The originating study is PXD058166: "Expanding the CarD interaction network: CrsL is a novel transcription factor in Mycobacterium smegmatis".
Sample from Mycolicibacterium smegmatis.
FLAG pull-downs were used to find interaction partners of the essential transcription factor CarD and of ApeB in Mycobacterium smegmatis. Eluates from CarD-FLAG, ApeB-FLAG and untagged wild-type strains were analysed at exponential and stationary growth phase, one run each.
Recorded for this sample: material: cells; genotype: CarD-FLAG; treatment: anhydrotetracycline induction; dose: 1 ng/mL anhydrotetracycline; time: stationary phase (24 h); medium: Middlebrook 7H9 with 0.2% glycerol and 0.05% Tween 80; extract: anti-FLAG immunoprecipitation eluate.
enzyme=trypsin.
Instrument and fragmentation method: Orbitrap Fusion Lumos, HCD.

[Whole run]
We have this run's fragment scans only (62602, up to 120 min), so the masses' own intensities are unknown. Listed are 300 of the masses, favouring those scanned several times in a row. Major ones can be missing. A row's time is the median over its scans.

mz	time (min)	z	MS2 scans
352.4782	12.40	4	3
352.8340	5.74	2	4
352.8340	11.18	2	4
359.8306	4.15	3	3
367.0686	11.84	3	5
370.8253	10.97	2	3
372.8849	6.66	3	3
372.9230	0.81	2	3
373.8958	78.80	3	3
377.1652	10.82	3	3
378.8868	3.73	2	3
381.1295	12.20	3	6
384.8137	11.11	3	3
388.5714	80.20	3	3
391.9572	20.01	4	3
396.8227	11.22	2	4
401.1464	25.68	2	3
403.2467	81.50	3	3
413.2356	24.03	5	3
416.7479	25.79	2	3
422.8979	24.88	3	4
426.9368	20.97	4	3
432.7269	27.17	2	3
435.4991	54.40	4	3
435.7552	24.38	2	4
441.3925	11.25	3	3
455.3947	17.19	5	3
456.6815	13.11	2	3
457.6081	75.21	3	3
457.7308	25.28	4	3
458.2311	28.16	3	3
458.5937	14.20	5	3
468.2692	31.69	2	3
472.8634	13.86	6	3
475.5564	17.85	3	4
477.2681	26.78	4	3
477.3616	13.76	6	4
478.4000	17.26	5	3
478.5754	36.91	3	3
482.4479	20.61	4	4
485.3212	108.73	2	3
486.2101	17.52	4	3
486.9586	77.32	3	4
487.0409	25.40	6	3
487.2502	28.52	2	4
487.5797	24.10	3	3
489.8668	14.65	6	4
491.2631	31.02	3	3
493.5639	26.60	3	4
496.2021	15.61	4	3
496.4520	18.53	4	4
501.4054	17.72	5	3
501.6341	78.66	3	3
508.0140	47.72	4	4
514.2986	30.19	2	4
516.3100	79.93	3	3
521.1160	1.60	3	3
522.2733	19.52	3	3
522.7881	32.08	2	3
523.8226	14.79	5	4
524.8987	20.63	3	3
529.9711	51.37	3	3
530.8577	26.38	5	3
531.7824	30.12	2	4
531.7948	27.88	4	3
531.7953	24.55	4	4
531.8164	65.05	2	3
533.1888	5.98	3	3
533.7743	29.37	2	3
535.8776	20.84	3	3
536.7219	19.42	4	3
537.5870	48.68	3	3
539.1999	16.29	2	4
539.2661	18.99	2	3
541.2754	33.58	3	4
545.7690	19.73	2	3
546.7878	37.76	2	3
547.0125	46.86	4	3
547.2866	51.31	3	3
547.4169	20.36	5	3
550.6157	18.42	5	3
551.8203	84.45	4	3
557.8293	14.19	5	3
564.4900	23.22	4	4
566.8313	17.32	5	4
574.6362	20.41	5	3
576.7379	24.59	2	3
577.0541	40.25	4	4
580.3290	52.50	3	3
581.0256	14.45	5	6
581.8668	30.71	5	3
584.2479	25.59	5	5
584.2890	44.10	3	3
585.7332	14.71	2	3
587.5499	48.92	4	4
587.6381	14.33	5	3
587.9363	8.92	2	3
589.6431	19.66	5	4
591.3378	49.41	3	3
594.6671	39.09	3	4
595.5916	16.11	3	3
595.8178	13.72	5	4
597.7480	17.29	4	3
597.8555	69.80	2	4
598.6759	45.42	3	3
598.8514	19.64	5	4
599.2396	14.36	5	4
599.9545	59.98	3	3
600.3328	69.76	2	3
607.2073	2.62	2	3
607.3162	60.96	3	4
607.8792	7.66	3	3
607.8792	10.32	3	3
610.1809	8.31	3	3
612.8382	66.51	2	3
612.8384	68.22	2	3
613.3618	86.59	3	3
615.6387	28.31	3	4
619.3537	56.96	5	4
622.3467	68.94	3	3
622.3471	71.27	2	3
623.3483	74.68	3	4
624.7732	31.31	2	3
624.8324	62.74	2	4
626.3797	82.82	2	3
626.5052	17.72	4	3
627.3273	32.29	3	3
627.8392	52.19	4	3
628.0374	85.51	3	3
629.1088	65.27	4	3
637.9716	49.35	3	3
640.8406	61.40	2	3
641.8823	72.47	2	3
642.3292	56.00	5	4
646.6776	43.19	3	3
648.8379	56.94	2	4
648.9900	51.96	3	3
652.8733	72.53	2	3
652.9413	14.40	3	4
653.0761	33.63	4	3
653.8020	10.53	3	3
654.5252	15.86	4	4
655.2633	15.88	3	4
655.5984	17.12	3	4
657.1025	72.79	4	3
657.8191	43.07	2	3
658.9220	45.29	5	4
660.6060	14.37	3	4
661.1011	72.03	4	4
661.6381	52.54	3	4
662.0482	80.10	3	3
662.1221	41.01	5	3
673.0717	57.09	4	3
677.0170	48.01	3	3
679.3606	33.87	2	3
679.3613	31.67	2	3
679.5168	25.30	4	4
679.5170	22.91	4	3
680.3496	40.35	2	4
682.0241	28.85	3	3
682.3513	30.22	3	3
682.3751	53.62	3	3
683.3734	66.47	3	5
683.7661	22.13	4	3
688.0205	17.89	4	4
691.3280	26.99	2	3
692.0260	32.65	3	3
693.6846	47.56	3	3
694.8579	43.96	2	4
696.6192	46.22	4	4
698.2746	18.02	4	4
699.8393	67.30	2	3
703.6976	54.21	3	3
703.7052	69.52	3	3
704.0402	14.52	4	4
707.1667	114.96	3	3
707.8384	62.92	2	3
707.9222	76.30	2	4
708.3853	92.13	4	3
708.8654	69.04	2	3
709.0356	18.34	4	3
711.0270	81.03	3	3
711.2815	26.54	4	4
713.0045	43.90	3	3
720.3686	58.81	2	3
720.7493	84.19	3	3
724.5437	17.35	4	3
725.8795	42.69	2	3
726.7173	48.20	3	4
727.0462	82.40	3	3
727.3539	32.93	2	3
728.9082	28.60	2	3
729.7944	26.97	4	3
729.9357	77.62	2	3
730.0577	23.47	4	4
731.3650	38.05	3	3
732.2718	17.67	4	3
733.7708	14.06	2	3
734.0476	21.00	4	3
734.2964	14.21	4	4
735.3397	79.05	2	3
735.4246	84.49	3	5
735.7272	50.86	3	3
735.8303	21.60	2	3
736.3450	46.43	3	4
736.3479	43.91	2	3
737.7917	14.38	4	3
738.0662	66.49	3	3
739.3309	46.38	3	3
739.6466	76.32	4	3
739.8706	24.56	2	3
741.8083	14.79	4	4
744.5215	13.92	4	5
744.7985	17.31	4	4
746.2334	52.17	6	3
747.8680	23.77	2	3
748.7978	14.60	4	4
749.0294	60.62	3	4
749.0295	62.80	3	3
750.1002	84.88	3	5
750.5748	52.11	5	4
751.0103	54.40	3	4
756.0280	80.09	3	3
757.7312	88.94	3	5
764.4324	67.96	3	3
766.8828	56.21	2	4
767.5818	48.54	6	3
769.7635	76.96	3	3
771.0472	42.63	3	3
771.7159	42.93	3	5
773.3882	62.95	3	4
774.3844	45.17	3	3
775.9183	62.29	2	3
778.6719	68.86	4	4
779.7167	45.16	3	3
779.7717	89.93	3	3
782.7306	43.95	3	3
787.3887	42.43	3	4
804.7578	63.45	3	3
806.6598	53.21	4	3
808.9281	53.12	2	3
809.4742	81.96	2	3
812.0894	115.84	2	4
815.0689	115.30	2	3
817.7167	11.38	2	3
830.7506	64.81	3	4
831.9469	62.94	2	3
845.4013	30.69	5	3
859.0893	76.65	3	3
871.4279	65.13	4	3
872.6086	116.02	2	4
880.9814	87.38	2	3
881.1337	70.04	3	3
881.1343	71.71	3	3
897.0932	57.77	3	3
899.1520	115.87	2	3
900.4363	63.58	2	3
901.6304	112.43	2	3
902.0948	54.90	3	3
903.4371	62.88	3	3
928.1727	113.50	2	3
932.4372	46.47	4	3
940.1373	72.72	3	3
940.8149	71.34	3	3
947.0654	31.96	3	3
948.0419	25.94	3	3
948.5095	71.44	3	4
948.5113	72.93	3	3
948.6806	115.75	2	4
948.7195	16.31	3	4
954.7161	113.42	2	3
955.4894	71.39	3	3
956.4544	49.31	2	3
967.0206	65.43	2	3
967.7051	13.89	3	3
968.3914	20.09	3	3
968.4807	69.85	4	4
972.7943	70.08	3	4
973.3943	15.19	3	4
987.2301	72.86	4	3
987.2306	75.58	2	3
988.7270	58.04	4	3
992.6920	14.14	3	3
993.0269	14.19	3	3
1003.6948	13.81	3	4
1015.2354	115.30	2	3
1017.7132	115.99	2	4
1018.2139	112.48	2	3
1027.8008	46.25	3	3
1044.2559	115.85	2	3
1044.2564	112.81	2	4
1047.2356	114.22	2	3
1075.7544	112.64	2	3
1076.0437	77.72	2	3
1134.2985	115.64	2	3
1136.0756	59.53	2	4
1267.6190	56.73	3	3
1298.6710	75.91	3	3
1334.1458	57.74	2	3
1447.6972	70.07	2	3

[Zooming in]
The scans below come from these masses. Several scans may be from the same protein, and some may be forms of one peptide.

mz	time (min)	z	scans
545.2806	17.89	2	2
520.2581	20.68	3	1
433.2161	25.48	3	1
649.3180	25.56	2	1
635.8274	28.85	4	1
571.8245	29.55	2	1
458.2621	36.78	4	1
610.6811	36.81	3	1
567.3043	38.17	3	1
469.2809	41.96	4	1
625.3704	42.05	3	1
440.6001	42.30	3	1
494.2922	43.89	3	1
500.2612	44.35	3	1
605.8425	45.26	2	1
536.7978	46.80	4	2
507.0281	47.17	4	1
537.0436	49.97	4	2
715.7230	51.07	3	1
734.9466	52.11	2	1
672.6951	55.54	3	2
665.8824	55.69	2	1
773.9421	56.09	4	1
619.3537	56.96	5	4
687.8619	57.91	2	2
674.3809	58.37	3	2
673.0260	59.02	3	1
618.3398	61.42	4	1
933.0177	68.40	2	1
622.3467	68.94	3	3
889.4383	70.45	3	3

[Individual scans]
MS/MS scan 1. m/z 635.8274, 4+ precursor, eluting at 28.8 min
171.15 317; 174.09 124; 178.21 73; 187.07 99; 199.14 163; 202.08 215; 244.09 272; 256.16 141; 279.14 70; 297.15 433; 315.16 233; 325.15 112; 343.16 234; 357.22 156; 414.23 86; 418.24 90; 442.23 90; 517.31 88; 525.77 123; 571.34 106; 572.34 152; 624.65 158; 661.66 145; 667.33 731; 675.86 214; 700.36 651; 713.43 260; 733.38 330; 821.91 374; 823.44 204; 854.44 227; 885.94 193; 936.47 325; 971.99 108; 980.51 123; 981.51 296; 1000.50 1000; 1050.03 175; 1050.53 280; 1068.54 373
Ion assignments: 418.24 y4 | 517.31 y5 | 713.43 y7 | 357.22 y7(2+) | 675.86 y13(2+) | 821.91 y15(2+) | 885.94 y16(2+) | 936.47 y17(2+) | 624.65 y17(3+) | 971.99 y18(2+) | 1000.50 y19(2+) | 667.33 y19(3+) | 1050.03 y20(2+) | 700.36 y20(3+) | 733.38 y21(3+) | 187.07 b2 | 244.09 b3 | 343.16 b4 | 442.23 b5 | 325.15 b4-H2O | 315.16 a4 | 414.23 a5 | 171.15 internal VV-CO | 199.14 internal VV | 256.16 internal GVV | 1050.53 y20(2+) 13C
Best match: ADGVVVGATQYEHGRDTAPVVSGVR [secure]

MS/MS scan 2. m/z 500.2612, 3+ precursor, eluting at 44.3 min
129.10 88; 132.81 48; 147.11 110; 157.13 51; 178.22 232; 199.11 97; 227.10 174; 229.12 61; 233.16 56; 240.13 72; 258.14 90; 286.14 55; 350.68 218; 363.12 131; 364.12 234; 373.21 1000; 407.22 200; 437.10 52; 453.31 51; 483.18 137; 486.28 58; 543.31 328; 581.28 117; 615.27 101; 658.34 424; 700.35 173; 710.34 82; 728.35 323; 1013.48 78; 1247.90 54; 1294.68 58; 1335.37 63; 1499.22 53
Ion assignments: 147.11 y1 | 373.21 y3 | 543.31 y5 | 658.34 y6 | 581.28 b5 | 728.35 b6 | 1013.48 b9 | 129.10 y1-H2O | 258.14 y2-H2O | 710.34 b6-H2O | 700.35 a6 | 199.11 internal PE-CO | 227.10 internal PE | 229.12 internal LD | 286.14 internal LDG
Best match: LWHSGFLDGLPEK [secure]

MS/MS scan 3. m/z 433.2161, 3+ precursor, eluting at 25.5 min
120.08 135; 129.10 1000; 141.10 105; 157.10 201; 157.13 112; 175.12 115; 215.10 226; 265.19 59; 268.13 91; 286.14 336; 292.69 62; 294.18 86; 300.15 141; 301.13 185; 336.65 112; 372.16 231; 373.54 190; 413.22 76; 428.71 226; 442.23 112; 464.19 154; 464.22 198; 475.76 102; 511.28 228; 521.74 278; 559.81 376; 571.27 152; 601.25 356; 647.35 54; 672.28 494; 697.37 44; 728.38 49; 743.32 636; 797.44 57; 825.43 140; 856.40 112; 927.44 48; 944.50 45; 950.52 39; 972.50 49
Ion assignments: 175.12 y1 | 464.19 y3 | 601.25 y4 | 301.13 y4(2+) | 672.28 y5 | 336.65 y5(2+) | 743.32 y6 | 372.16 y6(2+) | 856.40 y7 | 428.71 y7(2+) | 927.44 y8 | 464.22 y8(2+) | 521.74 y9(2+) | 571.27 y10(2+) | 157.10 b2 | 442.23 b5 | 129.10 a2 | 215.10 internal VD | 286.14 internal VDA | 300.15 internal DAL
Best match: GVVDALAAHC(cam)ER [secure]

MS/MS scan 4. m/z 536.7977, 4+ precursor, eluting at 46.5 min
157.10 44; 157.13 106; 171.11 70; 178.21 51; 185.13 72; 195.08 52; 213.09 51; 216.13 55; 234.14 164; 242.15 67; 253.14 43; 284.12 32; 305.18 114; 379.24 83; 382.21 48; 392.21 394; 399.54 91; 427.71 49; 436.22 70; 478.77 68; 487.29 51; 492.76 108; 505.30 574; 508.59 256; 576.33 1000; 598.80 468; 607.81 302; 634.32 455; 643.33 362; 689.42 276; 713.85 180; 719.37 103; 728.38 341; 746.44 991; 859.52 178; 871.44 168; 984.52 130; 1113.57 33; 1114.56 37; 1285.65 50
Ion assignments: 234.14 y2 | 305.18 y3 | 392.21 y4 | 505.30 y5 | 576.33 y6 | 689.42 y7 | 746.44 y8 | 859.52 y9 | 379.24 b3 | 253.14 b6(3+) | 871.44 b8 | 436.22 b8(2+) | 984.52 b9 | 492.76 b9(2+) | 1113.57 b10 | 607.81 b11(2+) | 1285.65 b12 | 643.33 b12(2+) | 728.38 b14(2+) | 216.13 y2-H2O | 487.29 y5-H2O | 427.71 b8-NH3(2+) | 598.80 b11-H2O(2+) | 634.32 b12-H2O(2+) | 719.37 b14-H2O(2+) | 157.13 internal AL-CO | 171.11 internal GI | 185.13 internal AL | 242.15 internal ALG | 1114.56 b10 13C
Best match: KHIYTNGGIETALGLALSASK [secure]

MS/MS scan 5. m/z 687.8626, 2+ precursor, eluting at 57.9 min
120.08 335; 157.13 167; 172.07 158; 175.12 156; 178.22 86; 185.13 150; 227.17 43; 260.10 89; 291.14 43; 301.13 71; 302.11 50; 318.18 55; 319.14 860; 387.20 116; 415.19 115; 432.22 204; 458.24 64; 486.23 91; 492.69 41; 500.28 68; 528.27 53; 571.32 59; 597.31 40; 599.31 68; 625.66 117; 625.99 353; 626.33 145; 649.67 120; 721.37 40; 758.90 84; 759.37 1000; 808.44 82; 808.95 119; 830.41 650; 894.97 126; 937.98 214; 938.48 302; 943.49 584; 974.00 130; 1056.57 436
Ion assignments: 175.12 y1 | 759.37 y6 | 830.41 y7 | 943.49 y8 | 1056.57 y9 | 172.07 b2 | 319.14 b3 | 432.22 b4 | 458.24 y4-H2O | 301.13 b3-H2O | 302.11 b3-NH3 | 415.19 b4-NH3 | 528.27 b5-NH3 | 599.31 b6-NH3 | 291.14 a3 | 157.13 internal LA-CO | 185.13 internal LA | 227.17 internal LL | 318.18 internal GFL | 120.08 imm. F
Best match: NGFLLAPWTAER [secure]

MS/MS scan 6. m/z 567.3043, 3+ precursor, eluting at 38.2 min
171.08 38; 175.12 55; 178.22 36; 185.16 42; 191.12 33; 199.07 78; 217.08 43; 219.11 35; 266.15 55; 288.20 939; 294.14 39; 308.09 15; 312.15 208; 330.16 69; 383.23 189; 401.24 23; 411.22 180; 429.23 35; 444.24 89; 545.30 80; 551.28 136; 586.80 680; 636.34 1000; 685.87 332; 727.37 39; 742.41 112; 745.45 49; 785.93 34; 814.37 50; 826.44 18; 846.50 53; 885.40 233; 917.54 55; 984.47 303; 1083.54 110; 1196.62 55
Ion assignments: 175.12 y1 | 288.20 y2 | 545.30 y5 | 444.24 y8(2+) | 551.28 y10(2+) | 586.80 y11(2+) | 636.34 y12(2+) | 685.87 y13(2+) | 742.41 y14(2+) | 785.93 y15(2+) | 217.08 b2 | 330.16 b3 | 429.23 b4 | 199.07 b2-H2O | 312.15 b3-H2O | 411.22 b4-H2O | 401.24 a4
Best match: ESLVVAVDRADAADLR [secure]

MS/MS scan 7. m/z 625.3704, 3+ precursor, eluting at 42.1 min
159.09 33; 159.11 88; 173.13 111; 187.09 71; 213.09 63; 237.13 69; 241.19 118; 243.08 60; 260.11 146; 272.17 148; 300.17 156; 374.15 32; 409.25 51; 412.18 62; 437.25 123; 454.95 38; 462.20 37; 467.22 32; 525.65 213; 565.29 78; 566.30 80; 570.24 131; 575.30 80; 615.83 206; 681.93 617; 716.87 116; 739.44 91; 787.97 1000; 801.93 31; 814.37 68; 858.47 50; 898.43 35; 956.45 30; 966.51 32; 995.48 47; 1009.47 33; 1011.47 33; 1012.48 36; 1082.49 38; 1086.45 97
Ion assignments: 681.93 y12(2+) | 739.44 y13(2+) | 787.97 y14(2+) | 525.65 y14(3+) | 300.17 b2 | 272.17 a2 | 213.09 internal PD | 159.09 imm. W
Best match: LWPDLPVRPVKGEVLR [uncertain]

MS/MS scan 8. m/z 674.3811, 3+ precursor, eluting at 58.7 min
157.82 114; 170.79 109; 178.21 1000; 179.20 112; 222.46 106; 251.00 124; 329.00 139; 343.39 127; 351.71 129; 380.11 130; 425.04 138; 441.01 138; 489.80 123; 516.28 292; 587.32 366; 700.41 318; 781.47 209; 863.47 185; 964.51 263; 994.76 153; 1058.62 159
Ion assignments: 516.28 y5 | 587.32 y6 | 700.41 y7 | 863.47 y8 | 964.51 y9 | 781.47 b9
Best match: RIGAVGAVGYLTYLAGNAVR [probable]

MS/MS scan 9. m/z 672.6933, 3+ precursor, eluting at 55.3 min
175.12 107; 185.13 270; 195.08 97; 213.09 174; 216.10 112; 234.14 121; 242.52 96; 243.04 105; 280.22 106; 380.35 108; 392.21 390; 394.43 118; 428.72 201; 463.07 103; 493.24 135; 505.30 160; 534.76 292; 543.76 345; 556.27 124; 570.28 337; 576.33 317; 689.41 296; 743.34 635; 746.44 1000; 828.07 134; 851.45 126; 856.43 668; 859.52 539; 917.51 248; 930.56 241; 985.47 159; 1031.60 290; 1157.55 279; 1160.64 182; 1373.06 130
Compared with scan 4, this peptide measures about 128.10 Da lighter. Shared peaks include scan 4's y2, y4, y5, y6, y7, y8 and y9. Moved by the same mass, divided by the ion's charge: that scan's b8 to 743.34 (b7 here), b9 to 856.43 (b8 here), b9(2+) to 428.72 (b8(2+) here), b10 to 985.47 (b9 here), b11(2+) to 543.76 (b10(2+) here).
Ion assignments: 234.14 y2 | 392.21 y4 | 505.30 y5 | 576.33 y6 | 689.41 y7 | 746.44 y8 | 859.52 y9 | 930.56 y10 | 1031.60 y11 | 1160.64 y12 | 743.34 b7 | 856.43 b8 | 428.72 b8(2+) | 985.47 b9 | 493.24 b9(2+) | 543.76 b10(2+) | 1157.55 b11 | 534.76 b10-H2O(2+) | 570.28 b11-H2O(2+) | 185.13 internal AL | 216.10 internal TN
Best match: HIYTNGGIETALGLALSASK [probable]

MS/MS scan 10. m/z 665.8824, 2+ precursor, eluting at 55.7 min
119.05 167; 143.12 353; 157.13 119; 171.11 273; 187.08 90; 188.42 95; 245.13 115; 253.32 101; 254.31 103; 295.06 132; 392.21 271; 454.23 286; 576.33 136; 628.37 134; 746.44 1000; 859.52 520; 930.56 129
Relative to scan 9, this peptide measures about 685.31 Da lighter. The peaks in common include that scan's y4, y6, y8, y9 and y10.
Ion assignments: 392.21 y4 | 576.33 y6 | 746.44 y8 | 859.52 y9 | 930.56 y10 | 171.11 b2 | 628.37 y13-H2O(2+) | 454.23 b5-H2O | 143.12 a2
Best match: GIETALGLALSASK [probable]

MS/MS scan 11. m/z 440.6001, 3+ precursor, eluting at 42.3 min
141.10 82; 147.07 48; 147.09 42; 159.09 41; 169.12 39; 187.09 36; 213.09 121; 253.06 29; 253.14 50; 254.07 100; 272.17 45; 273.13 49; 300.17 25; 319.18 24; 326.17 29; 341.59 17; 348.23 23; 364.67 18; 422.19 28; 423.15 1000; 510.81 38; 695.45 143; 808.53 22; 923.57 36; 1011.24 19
Ion assignments: 695.45 y6 | 348.23 y6(2+) | 923.57 y8 | 510.81 y9(2+) | 300.17 b2 | 272.17 a2 | 159.09 imm. W
Best match: LWPDLPVRPVK [probable]

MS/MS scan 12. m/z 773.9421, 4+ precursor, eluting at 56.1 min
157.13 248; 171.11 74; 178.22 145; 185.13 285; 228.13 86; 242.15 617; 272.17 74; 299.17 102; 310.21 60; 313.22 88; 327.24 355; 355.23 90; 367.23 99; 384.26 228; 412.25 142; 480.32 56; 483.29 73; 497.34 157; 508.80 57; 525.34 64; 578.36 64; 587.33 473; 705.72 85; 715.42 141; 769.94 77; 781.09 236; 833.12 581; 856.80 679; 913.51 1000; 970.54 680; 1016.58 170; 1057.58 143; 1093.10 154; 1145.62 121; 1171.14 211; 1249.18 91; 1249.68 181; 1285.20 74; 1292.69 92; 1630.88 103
Ion assignments: 272.17 y2 | 587.33 y5 | 715.42 y6 | 1016.58 y9 | 508.80 y9(2+) | 1145.62 y10 | 1292.69 y11 | 1630.88 y14 | 1057.58 y18(2+) | 1093.10 y19(2+) | 1171.14 y21(2+) | 781.09 y21(3+) | 1249.18 y23(2+) | 833.12 y23(3+) | 856.80 y24(3+) | 913.51 y26(3+) | 185.13 b2 | 242.15 b3 | 355.23 b4 | 412.25 b5 | 525.34 b6 | 578.36 b7-H2O | 157.13 a2 | 327.24 a4 | 384.26 a5 | 497.34 a6 | 171.11 internal GL | 228.13 internal GLG | 299.17 internal AGLG | 1249.68 y23(2+) 13C
Best match: LAGLGLAGVGVAHFAKPQLFESITKPAFPR [secure]

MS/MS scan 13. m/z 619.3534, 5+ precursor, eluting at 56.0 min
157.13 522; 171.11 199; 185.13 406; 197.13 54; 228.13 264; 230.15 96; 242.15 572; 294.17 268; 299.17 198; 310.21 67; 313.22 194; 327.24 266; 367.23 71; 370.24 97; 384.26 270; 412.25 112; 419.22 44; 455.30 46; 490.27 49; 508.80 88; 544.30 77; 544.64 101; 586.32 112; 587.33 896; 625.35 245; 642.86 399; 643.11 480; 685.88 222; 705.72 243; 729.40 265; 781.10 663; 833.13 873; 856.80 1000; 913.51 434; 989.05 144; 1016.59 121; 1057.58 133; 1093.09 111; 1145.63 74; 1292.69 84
Same neutral mass as scan 12, in a different charge state and at about the same time. The peaks in common include that scan's y10, y11, y18(2+), y19(2+), y21(3+), y23(3+), y24(3+) and y26(3+).
Ion assignments: 490.27 y4 | 587.33 y5 | 294.17 y5(2+) | 1016.59 y9 | 508.80 y9(2+) | 1145.63 y10 | 1292.69 y11 | 544.30 y14(3+) | 989.05 y17(2+) | 1057.58 y18(2+) | 1093.09 y19(2+) | 781.10 y21(3+) | 833.13 y23(3+) | 856.80 y24(3+) | 913.51 y26(3+) | 185.13 b2 | 242.15 b3 | 412.25 b5 | 157.13 a2 | 384.26 a5 | 171.11 internal GL | 228.13 internal GLG | 230.15 internal TK | 299.17 internal AGLG | 544.64 y14(3+) 13C
Best match: LAGLGLAGVGVAHFAKPQLFESITKPAFPR [secure]

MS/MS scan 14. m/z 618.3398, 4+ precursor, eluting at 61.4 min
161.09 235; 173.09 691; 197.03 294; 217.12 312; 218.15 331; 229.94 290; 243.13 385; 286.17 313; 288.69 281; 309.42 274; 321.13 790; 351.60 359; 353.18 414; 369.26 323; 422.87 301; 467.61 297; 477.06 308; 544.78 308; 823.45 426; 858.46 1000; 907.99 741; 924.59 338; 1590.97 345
Ion assignments: no ion series assigned
Best match: no reliable match

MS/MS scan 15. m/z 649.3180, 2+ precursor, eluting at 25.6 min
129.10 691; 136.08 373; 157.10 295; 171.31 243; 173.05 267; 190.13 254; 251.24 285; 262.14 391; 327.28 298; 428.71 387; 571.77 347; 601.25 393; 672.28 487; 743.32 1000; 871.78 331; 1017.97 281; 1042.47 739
The same neutral mass as scan 3, at another charge and at about the same time. The peaks in common include scan 3's b2, y4, y5, y6 and y7(2+).
Ion assignments: 601.25 y4 | 672.28 y5 | 743.32 y6 | 428.71 y7(2+) | 1042.47 y9 | 157.10 b2 | 129.10 a2
Best match: GVVDALAAHC(cam)ER [secure]

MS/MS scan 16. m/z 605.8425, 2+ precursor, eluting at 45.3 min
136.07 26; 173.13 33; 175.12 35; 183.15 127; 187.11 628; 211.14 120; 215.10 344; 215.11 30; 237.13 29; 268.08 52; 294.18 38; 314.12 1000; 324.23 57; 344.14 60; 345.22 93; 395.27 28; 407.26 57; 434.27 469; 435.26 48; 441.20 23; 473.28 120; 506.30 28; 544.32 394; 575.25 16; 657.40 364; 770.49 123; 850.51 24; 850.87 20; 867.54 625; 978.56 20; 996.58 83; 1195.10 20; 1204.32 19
Ion assignments: 175.12 y1 | 345.22 y3 | 473.28 y4 | 544.32 y5 | 657.40 y6 | 770.49 y7 | 867.54 y8 | 434.27 y8(2+) | 996.58 y9 | 215.10 b2 | 344.14 b3 | 441.20 b4 | 850.51 y8-NH3 | 187.11 a2 | 183.15 internal PL-CO | 211.14 internal PL | 324.23 internal PLL | 395.27 internal PLLA
Best match: DVEPLLAQGIR [secure]

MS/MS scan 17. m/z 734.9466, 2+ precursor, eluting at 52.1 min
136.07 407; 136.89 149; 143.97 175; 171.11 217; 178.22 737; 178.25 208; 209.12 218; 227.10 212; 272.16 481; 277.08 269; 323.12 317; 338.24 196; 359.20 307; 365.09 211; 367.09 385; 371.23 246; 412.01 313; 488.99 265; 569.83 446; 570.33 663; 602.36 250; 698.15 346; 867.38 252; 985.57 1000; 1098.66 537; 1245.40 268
Ion assignments: 602.36 y6 | 985.57 y11 | 1098.66 y12 | 272.16 b3 | 371.23 b4
Best match: TVAVIGGGVIGLSVAR [probable]

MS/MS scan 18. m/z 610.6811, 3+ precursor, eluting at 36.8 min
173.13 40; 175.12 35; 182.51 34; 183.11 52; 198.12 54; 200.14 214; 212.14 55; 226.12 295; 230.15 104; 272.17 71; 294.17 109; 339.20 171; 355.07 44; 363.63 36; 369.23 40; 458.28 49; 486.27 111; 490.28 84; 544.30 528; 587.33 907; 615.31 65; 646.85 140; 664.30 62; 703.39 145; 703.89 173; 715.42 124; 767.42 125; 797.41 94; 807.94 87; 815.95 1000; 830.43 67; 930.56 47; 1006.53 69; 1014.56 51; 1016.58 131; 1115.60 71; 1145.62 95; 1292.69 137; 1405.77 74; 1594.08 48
Relative to scan 13, the neutral mass is about 1262.71 Da lighter. Recurring here: scan 13's y4, y5, y5(2+), y9, y10, y11 and y14(3+).
Ion assignments: 175.12 y1 | 272.17 y2 | 490.28 y4 | 587.33 y5 | 294.17 y5(2+) | 715.42 y6 | 1016.58 y9 | 1145.62 y10 | 1292.69 y11 | 646.85 y11(2+) | 1405.77 y12 | 703.39 y12(2+) | 767.42 y13(2+) | 815.95 y14(2+) | 544.30 y14(3+) | 200.14 b2 | 1014.56 b9 | 1115.60 b10 | 183.11 b2-NH3 | 797.41 b7-NH3 | 198.12 internal PQ-CO | 212.14 internal TK-H2O | 226.12 internal PQ | 230.15 internal TK | 339.20 internal PQL | 486.27 internal PQLF | 615.31 internal PQLFE | 703.89 y12(2+) 13C
Best match: AKPQLFESITKPAFPR [secure]

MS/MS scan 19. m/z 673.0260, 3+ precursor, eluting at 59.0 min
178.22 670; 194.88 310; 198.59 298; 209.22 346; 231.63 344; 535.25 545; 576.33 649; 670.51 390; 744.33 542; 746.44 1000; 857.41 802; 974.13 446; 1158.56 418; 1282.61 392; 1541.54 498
Against scan 9, this peptide measures about 1.00 Da heavier. Recurring here: scan 9's y6 and y8. Shifted by that mass: scan 9's b7 to 744.33, b8 to 857.41.
Ion assignments: 576.33 y6 | 746.44 y8 | 744.33 b7 | 857.41 b8 | 535.25 b10-H2O(2+)
Best match: HIYTN(deam)GGIETALGLALSASK [favoured]

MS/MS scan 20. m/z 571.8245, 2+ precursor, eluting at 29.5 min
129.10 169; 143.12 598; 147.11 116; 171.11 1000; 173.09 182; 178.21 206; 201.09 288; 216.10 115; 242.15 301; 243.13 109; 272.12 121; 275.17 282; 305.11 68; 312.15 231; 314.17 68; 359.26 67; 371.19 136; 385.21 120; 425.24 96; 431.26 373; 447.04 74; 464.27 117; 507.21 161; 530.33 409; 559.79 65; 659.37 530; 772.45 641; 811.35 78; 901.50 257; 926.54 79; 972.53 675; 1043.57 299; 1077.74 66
Ion assignments: 147.11 y1 | 275.17 y3 | 431.26 y5 | 530.33 y6 | 659.37 y7 | 772.45 y8 | 901.50 y9 | 972.53 y10 | 1043.57 y11 | 171.11 b2 | 242.15 b3 | 371.19 b4 | 129.10 y1-H2O | 143.12 a2 | 173.09 internal AE-CO | 201.09 internal AE | 243.13 internal EL | 272.12 internal AAE | 314.17 internal AEL | 385.21 internal AAEL
Best match: VAAELEVGVGAK [secure]

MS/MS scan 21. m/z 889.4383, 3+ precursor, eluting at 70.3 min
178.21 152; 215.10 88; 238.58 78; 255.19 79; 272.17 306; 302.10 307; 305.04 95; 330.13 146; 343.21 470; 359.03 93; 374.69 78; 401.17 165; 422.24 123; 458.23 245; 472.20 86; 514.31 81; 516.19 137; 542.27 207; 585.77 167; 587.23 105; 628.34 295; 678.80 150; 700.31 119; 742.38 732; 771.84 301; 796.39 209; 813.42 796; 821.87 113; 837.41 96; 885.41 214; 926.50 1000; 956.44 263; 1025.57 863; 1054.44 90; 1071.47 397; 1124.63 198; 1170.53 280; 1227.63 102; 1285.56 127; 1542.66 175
Ion assignments: 272.17 y2 | 343.21 y3 | 458.23 y4 | 628.34 y6 | 742.38 y7 | 813.42 y8 | 926.50 y9 | 1025.57 y10 | 1124.63 y11 | 542.27 b5 | 885.41 b8 | 956.44 b9 | 1071.47 b10 | 1170.53 b11 | 1285.56 b12 | 1542.66 b15 | 796.39 y8-NH3 | 1054.44 b10-NH3 | 215.10 internal VD | 302.10 internal DAD | 330.13 internal VDD | 401.17 internal ADVD
Best match: WAGQVDDLADVDADAVVIANGIDAPR [secure]

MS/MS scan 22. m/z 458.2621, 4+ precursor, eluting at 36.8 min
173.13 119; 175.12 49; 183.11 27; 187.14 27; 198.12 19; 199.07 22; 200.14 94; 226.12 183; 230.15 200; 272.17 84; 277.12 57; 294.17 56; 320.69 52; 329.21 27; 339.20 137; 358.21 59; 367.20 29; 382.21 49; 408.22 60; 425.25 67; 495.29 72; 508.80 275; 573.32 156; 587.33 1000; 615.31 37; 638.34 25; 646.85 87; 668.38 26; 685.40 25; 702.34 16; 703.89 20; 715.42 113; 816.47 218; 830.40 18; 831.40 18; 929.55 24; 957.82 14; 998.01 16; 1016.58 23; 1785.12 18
The same neutral mass as scan 18, in a different charge state and at about the same time. Shared peaks include that scan's b2, y1, y2, y5, y5(2+), y6, y9 and y11(2+).
Ion assignments: 175.12 y1 | 272.17 y2 | 587.33 y5 | 294.17 y5(2+) | 715.42 y6 | 358.21 y6(2+) | 816.47 y7 | 929.55 y8 | 1016.58 y9 | 508.80 y9(2+) | 573.32 y10(2+) | 646.85 y11(2+) | 200.14 b2 | 425.25 b4 | 685.40 b6 | 183.11 b2-NH3 | 408.22 b4-NH3 | 668.38 b6-NH3 | 198.12 internal PQ-CO | 226.12 internal PQ | 230.15 internal TK | 277.12 internal FE | 339.20 internal PQL | 615.31 internal PQLFE | 702.34 internal PQLFES
Best match: AKPQLFESITKPAFPR [secure]

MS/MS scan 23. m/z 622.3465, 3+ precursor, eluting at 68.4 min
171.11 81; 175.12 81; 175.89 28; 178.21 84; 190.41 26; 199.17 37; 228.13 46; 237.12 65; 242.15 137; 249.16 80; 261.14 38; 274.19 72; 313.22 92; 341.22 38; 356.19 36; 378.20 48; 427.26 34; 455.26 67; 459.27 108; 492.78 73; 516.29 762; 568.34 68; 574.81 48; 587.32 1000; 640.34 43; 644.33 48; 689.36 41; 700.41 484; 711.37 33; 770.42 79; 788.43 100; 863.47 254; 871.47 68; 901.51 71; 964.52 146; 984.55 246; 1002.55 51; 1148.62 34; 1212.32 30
Compared with scan 8, the neutral mass is about 156.10 Da lighter. Recurring here: scan 8's y5, y6, y7, y8 and y9.
Ion assignments: 175.12 y1 | 274.19 y2 | 459.27 y4 | 516.29 y5 | 587.32 y6 | 700.41 y7 | 863.47 y8 | 964.52 y9 | 171.11 b2 | 242.15 b3 | 341.22 b4 | 568.34 b7 | 788.43 b9 | 901.51 b10 | 1002.55 b11 | 640.34 y12-H2O(2+) | 770.42 b9-H2O | 984.55 b11-H2O | 313.22 a4 | 228.13 internal GAV | 356.19 internal LAGN | 378.20 internal YLT
Best match: IGAVGAVGYLTYLAGNAVR [secure]

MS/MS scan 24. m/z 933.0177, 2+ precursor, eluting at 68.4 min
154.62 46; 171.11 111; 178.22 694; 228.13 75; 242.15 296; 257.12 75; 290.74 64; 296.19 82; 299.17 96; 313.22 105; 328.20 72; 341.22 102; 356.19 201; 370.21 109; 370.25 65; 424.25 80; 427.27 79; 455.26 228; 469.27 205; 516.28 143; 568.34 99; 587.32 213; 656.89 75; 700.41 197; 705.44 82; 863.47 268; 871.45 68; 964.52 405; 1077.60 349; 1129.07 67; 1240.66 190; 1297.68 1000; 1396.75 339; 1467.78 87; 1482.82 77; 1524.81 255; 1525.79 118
The same neutral mass as scan 23, in a different charge state and at about the same time. Recurring here: scan 23's b3, b4, b7, y5, y6, y7, y8 and y9.
Ion assignments: 516.28 y5 | 587.32 y6 | 700.41 y7 | 863.47 y8 | 964.52 y9 | 1077.60 y10 | 1240.66 y11 | 1297.68 y12 | 1396.75 y13 | 1467.78 y14 | 1524.81 y15 | 171.11 b2 | 242.15 b3 | 341.22 b4 | 469.27 b6 | 568.34 b7 | 328.20 y3-NH3 | 313.22 a4 | 228.13 internal GAV | 299.17 internal AVGA | 356.19 internal LAGN
Best match: IGAVGAVGYLTYLAGNAVR [secure]

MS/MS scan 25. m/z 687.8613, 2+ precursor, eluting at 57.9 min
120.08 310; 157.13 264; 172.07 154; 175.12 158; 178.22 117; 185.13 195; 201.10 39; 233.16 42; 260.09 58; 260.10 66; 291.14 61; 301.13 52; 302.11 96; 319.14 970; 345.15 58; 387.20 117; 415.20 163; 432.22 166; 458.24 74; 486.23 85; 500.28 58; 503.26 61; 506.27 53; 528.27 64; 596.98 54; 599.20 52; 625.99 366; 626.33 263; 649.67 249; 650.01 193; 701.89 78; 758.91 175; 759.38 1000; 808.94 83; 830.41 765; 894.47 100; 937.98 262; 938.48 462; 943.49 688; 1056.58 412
Same precursor as scan 5 and at about the same time. Recurring here: scan 5's b2, b3, b4, y1, y6, y7, y8 and y9.
Ion assignments: 175.12 y1 | 759.38 y6 | 830.41 y7 | 943.49 y8 | 1056.58 y9 | 172.07 b2 | 319.14 b3 | 432.22 b4 | 458.24 y4-H2O | 301.13 b3-H2O | 302.11 b3-NH3 | 415.20 b4-NH3 | 528.27 b5-NH3 | 291.14 a3 | 157.13 internal LA-CO | 185.13 internal LA | 120.08 imm. F
Best match: NGFLLAPWTAER [secure]

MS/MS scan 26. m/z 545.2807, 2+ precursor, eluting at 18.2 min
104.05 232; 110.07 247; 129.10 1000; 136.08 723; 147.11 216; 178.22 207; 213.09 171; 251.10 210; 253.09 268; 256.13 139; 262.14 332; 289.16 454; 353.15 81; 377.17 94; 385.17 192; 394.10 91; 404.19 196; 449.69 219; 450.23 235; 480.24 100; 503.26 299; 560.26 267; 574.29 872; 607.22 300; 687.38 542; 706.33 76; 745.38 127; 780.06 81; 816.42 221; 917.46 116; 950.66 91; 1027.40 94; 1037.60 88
Ion assignments: 289.16 y2 | 404.19 y3 | 503.26 y4 | 574.29 y5 | 687.38 y6 | 816.42 y7 | 917.46 y8 | 450.23 y8-H2O(2+) | 256.13 b3-H2O | 385.17 b4-H2O
Best match: ATTELAVDNR [secure]

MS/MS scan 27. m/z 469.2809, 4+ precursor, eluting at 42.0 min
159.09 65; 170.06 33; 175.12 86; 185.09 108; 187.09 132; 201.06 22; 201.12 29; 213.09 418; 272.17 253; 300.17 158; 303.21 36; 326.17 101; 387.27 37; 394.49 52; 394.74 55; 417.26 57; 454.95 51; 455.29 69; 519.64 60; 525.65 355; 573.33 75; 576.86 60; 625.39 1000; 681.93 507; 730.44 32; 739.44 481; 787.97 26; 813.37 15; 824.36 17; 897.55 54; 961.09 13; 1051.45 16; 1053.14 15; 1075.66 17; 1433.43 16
Compared with scan 11, the neutral mass is about 554.32 Da heavier. The peaks in common include that scan's b2. Moved by the same mass, divided by the ion's charge: scan 11's y6(2+) to 625.39 (y11(2+) here), y9(2+) to 787.97 (y14(2+) here).
Ion assignments: 175.12 y1 | 387.27 y3 | 573.33 y5 | 897.55 y8 | 576.86 y10(2+) | 625.39 y11(2+) | 417.26 y11(3+) | 681.93 y12(2+) | 454.95 y12(3+) | 739.44 y13(2+) | 787.97 y14(2+) | 525.65 y14(3+) | 394.49 y14(4+) | 300.17 b2 | 730.44 y13-H2O(2+) | 272.17 a2 | 185.09 internal PD-CO | 213.09 internal PD | 326.17 internal PDL | 159.09 imm. W | 394.74 y14(4+) 13C | 455.29 y12(3+) 13C
Best match: LWPDLPVRPVKGEVLR [secure]

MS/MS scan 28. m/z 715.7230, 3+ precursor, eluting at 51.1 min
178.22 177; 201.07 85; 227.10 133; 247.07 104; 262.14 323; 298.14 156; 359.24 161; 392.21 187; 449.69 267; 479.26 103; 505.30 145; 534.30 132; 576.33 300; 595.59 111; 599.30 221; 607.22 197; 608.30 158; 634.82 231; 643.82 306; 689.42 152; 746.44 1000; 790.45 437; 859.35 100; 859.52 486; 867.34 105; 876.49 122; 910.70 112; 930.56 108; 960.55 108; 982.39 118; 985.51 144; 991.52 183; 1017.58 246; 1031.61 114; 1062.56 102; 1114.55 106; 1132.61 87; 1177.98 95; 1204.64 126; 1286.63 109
Relative to scan 4, this peptide measures about 0.99 Da heavier. Shared peaks include scan 4's y4, y5, y6, y7, y8 and y9. Shifted by that mass, divided by the ion's charge: that scan's b9 to 985.51, b10 to 1114.55, b11(2+) to 608.30, b12 to 1286.63, b12(2+) to 643.82.
Ion assignments: 392.21 y4 | 505.30 y5 | 576.33 y6 | 689.42 y7 | 746.44 y8 | 859.52 y9 | 930.56 y10 | 1031.61 y11 | 985.51 b9 | 1114.55 b10 | 608.30 b11(2+) | 1286.63 b12 | 643.82 b12(2+) | 599.30 b11-H2O(2+) | 634.82 b12-H2O(2+) | 991.52 b20-NH3(2+)
Best match: KHIYTN(deam)GGIETALGLALSASK [favoured]

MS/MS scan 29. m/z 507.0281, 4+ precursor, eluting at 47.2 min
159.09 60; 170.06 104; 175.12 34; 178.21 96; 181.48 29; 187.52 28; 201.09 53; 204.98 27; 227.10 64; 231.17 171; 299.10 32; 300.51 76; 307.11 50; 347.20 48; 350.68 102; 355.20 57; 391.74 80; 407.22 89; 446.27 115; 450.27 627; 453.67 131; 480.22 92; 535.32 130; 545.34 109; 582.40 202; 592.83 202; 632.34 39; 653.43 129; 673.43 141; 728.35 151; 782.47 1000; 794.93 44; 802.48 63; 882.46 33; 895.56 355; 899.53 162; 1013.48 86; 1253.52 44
Compared with scan 2, the neutral mass is about 526.32 Da heavier. Shared peaks include that scan's b6 and b9. Shifted by that mass: that scan's y1 to 673.43 (y6 here), y3 to 899.53 (y8 here).
Ion assignments: 175.12 y1 | 347.20 y3 | 446.27 y4 | 545.34 y5 | 673.43 y6 | 802.48 y7 | 899.53 y8 | 450.27 y8(2+) | 300.51 y8(3+) | 535.32 y10(2+) | 592.83 y11(2+) | 794.93 y15(2+) | 728.35 b6 | 1013.48 b9 | 227.10 internal PE | 355.20 internal PEK | 159.09 imm. W
Best match: LWHSGFLDGLPEKVVTAR [secure]
Apparently also in the isolation window: KAGILVAEIV (2+, m/z 506.82): 231.17 y2 | 582.40 b6 | 653.43 b7 | 782.47 b8 | 895.56 b9

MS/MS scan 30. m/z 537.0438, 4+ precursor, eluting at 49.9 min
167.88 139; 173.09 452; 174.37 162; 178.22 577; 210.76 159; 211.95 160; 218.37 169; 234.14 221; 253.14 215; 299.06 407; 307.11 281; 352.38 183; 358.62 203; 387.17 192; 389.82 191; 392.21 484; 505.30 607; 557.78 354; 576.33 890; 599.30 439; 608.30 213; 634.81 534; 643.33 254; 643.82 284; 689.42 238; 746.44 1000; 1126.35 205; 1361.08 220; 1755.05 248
Against scan 4, the neutral mass is about 0.98 Da heavier. Recurring here: that scan's y2, y4, y5, y6, y7 and y8. Moved by the same mass, divided by the ion's charge: that scan's b11(2+) to 608.30, b12(2+) to 643.82.
Ion assignments: 234.14 y2 | 392.21 y4 | 505.30 y5 | 576.33 y6 | 689.42 y7 | 746.44 y8 | 557.78 b10(2+) | 608.30 b11(2+) | 643.82 b12(2+) | 599.30 b11-H2O(2+) | 634.81 b12-H2O(2+) | 173.09 internal TA
Best match: KHIYTN(deam)GGIETALGLALSASK [favoured]

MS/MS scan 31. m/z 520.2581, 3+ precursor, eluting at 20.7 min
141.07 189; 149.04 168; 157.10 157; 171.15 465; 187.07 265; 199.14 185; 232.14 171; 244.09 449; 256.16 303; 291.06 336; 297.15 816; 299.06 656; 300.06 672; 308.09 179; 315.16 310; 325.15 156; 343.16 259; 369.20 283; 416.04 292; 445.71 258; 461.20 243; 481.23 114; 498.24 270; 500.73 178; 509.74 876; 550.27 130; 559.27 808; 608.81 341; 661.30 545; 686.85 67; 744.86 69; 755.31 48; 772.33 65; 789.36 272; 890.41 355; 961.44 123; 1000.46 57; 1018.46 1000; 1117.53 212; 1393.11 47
Compared with scan 1, this peptide measures about 981.53 Da lighter. Shared peaks include that scan's b2, b3 and b4. Moved by the same mass, divided by the ion's charge: scan 1's y17(2+) to 445.71 (y7(2+) here), y18(2+) to 481.23 (y8(2+) here), y19(2+) to 509.74 (y9(2+) here), y20(2+) to 559.27 (y10(2+) here).
Ion assignments: 232.14 y2 | 369.20 y3 | 498.24 y4 | 661.30 y5 | 789.36 y6 | 890.41 y7 | 445.71 y7(2+) | 961.44 y8 | 481.23 y8(2+) | 1018.46 y9 | 509.74 y9(2+) | 1117.53 y10 | 559.27 y10(2+) | 608.81 y11(2+) | 686.85 y13(2+) | 187.07 b2 | 244.09 b3 | 343.16 b4 | 772.33 y6-NH3 | 1000.46 y9-H2O | 500.73 y9-H2O(2+) | 550.27 y10-H2O(2+) | 325.15 b4-H2O | 315.16 a4 | 157.10 internal GV | 171.15 internal VV-CO | 199.14 internal VV | 256.16 internal GVV
Best match: ADGVVVGATQYEHGR [secure]

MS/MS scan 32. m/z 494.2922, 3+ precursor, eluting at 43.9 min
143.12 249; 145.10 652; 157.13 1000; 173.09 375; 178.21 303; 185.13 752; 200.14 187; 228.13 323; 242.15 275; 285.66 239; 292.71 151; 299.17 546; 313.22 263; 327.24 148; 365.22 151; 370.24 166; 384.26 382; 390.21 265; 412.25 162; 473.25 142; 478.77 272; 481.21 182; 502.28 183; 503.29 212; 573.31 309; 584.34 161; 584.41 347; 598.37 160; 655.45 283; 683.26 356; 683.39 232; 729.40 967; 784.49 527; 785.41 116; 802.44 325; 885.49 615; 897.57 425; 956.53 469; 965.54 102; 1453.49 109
Compared with scan 13, this peptide measures about 1611.88 Da lighter. Shared peaks include scan 13's b2, b3 and b5.
Ion assignments: 365.22 y3 | 502.28 y4 | 573.31 y5 | 729.40 y7 | 885.49 y9 | 956.53 y10 | 478.77 y10(2+) | 185.13 b2 | 242.15 b3 | 412.25 b5 | 200.14 y2-H2O | 157.13 a2 | 384.26 a5 | 228.13 internal GLG | 299.17 internal AGLG
Best match: LAGLGLAGVGVAHFAK [secure]

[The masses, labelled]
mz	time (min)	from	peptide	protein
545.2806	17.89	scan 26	ATTELAVDNR	thiO
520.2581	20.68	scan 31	ADGVVVGATQYEHGR	thiO
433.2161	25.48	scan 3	GVVDALAAHC(cam)ER	thiO
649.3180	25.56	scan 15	GVVDALAAHC(cam)ER	thiO
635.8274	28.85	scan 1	ADGVVVGATQYEHGRDTAPVVSGVR	thiO
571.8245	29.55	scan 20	VAAELEVGVGAK	thiO
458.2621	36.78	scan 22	AKPQLFESITKPAFPR	DoxX family protein (I7G2G0)
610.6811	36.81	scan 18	AKPQLFESITKPAFPR	DoxX family protein (I7G2G0)
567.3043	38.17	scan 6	ESLVVAVDRADAADLR	thiO
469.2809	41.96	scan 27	LWPDLPVRPVKGEVLR	thiO
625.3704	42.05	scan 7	LWPDLPVRPVKGEVLR (uncertain)	thiO, if the peptide is right
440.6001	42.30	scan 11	LWPDLPVRPVK	thiO
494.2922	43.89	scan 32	LAGLGLAGVGVAHFAK	DoxX family protein (I7G2G0)
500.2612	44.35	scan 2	LWHSGFLDGLPEK	thiO
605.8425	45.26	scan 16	DVEPLLAQGIR	thiO
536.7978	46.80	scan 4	KHIYTNGGIETALGLALSASK	DoxX family protein (I7G2G0)
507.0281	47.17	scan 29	LWHSGFLDGLPEKVVTAR	thiO
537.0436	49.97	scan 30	KHIYTN(deam)GGIETALGLALSASK (uncertain)	DoxX family protein (I7G2G0), if the peptide is right
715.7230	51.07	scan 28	KHIYTN(deam)GGIETALGLALSASK (uncertain)	DoxX family protein (I7G2G0), if the peptide is right
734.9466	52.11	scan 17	TVAVIGGGVIGLSVAR	thiO
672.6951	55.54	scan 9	HIYTNGGIETALGLALSASK	DoxX family protein (I7G2G0)
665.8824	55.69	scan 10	GIETALGLALSASK	DoxX family protein (I7G2G0)
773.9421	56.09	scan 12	LAGLGLAGVGVAHFAKPQLFESITKPAFPR	DoxX family protein (I7G2G0)
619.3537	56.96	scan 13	LAGLGLAGVGVAHFAKPQLFESITKPAFPR	DoxX family protein (I7G2G0)
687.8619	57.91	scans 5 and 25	NGFLLAPWTAER	thiO
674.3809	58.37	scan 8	RIGAVGAVGYLTYLAGNAVR	DoxX family protein (I7G2G0)
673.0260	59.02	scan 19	HIYTN(deam)GGIETALGLALSASK (uncertain)	DoxX family protein (I7G2G0), if the peptide is right
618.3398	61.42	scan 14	unassigned	-
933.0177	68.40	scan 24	IGAVGAVGYLTYLAGNAVR	DoxX family protein (I7G2G0)
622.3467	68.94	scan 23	IGAVGAVGYLTYLAGNAVR	DoxX family protein (I7G2G0)
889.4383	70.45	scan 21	WAGQVDDLADVDADAVVIANGIDAPR	thiO

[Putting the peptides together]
- Scans 1, 2, 3, 5, 6, 11, 15, 16, 17, 20, 21, 25, 26, 27, 29 and 31: 14 peptides of glycine oxidase (thiO, I7F6N2). These scans cover residues 12-27, 77-110, 131-141, 146-167, 172-213, 243-267 and 319-342 of its 342 residues. Scan 7 may belong here too.
- Scans 4, 8, 9, 10, 12, 13, 18, 22, 23, 24 and 32: 8 peptides of DoxX family protein (MSMEI_0796, I7G2G0). These scans cover residues 21-50, 54-74 and 77-96 of its 98 residues. Scans 19, 28 and 30 may belong here too.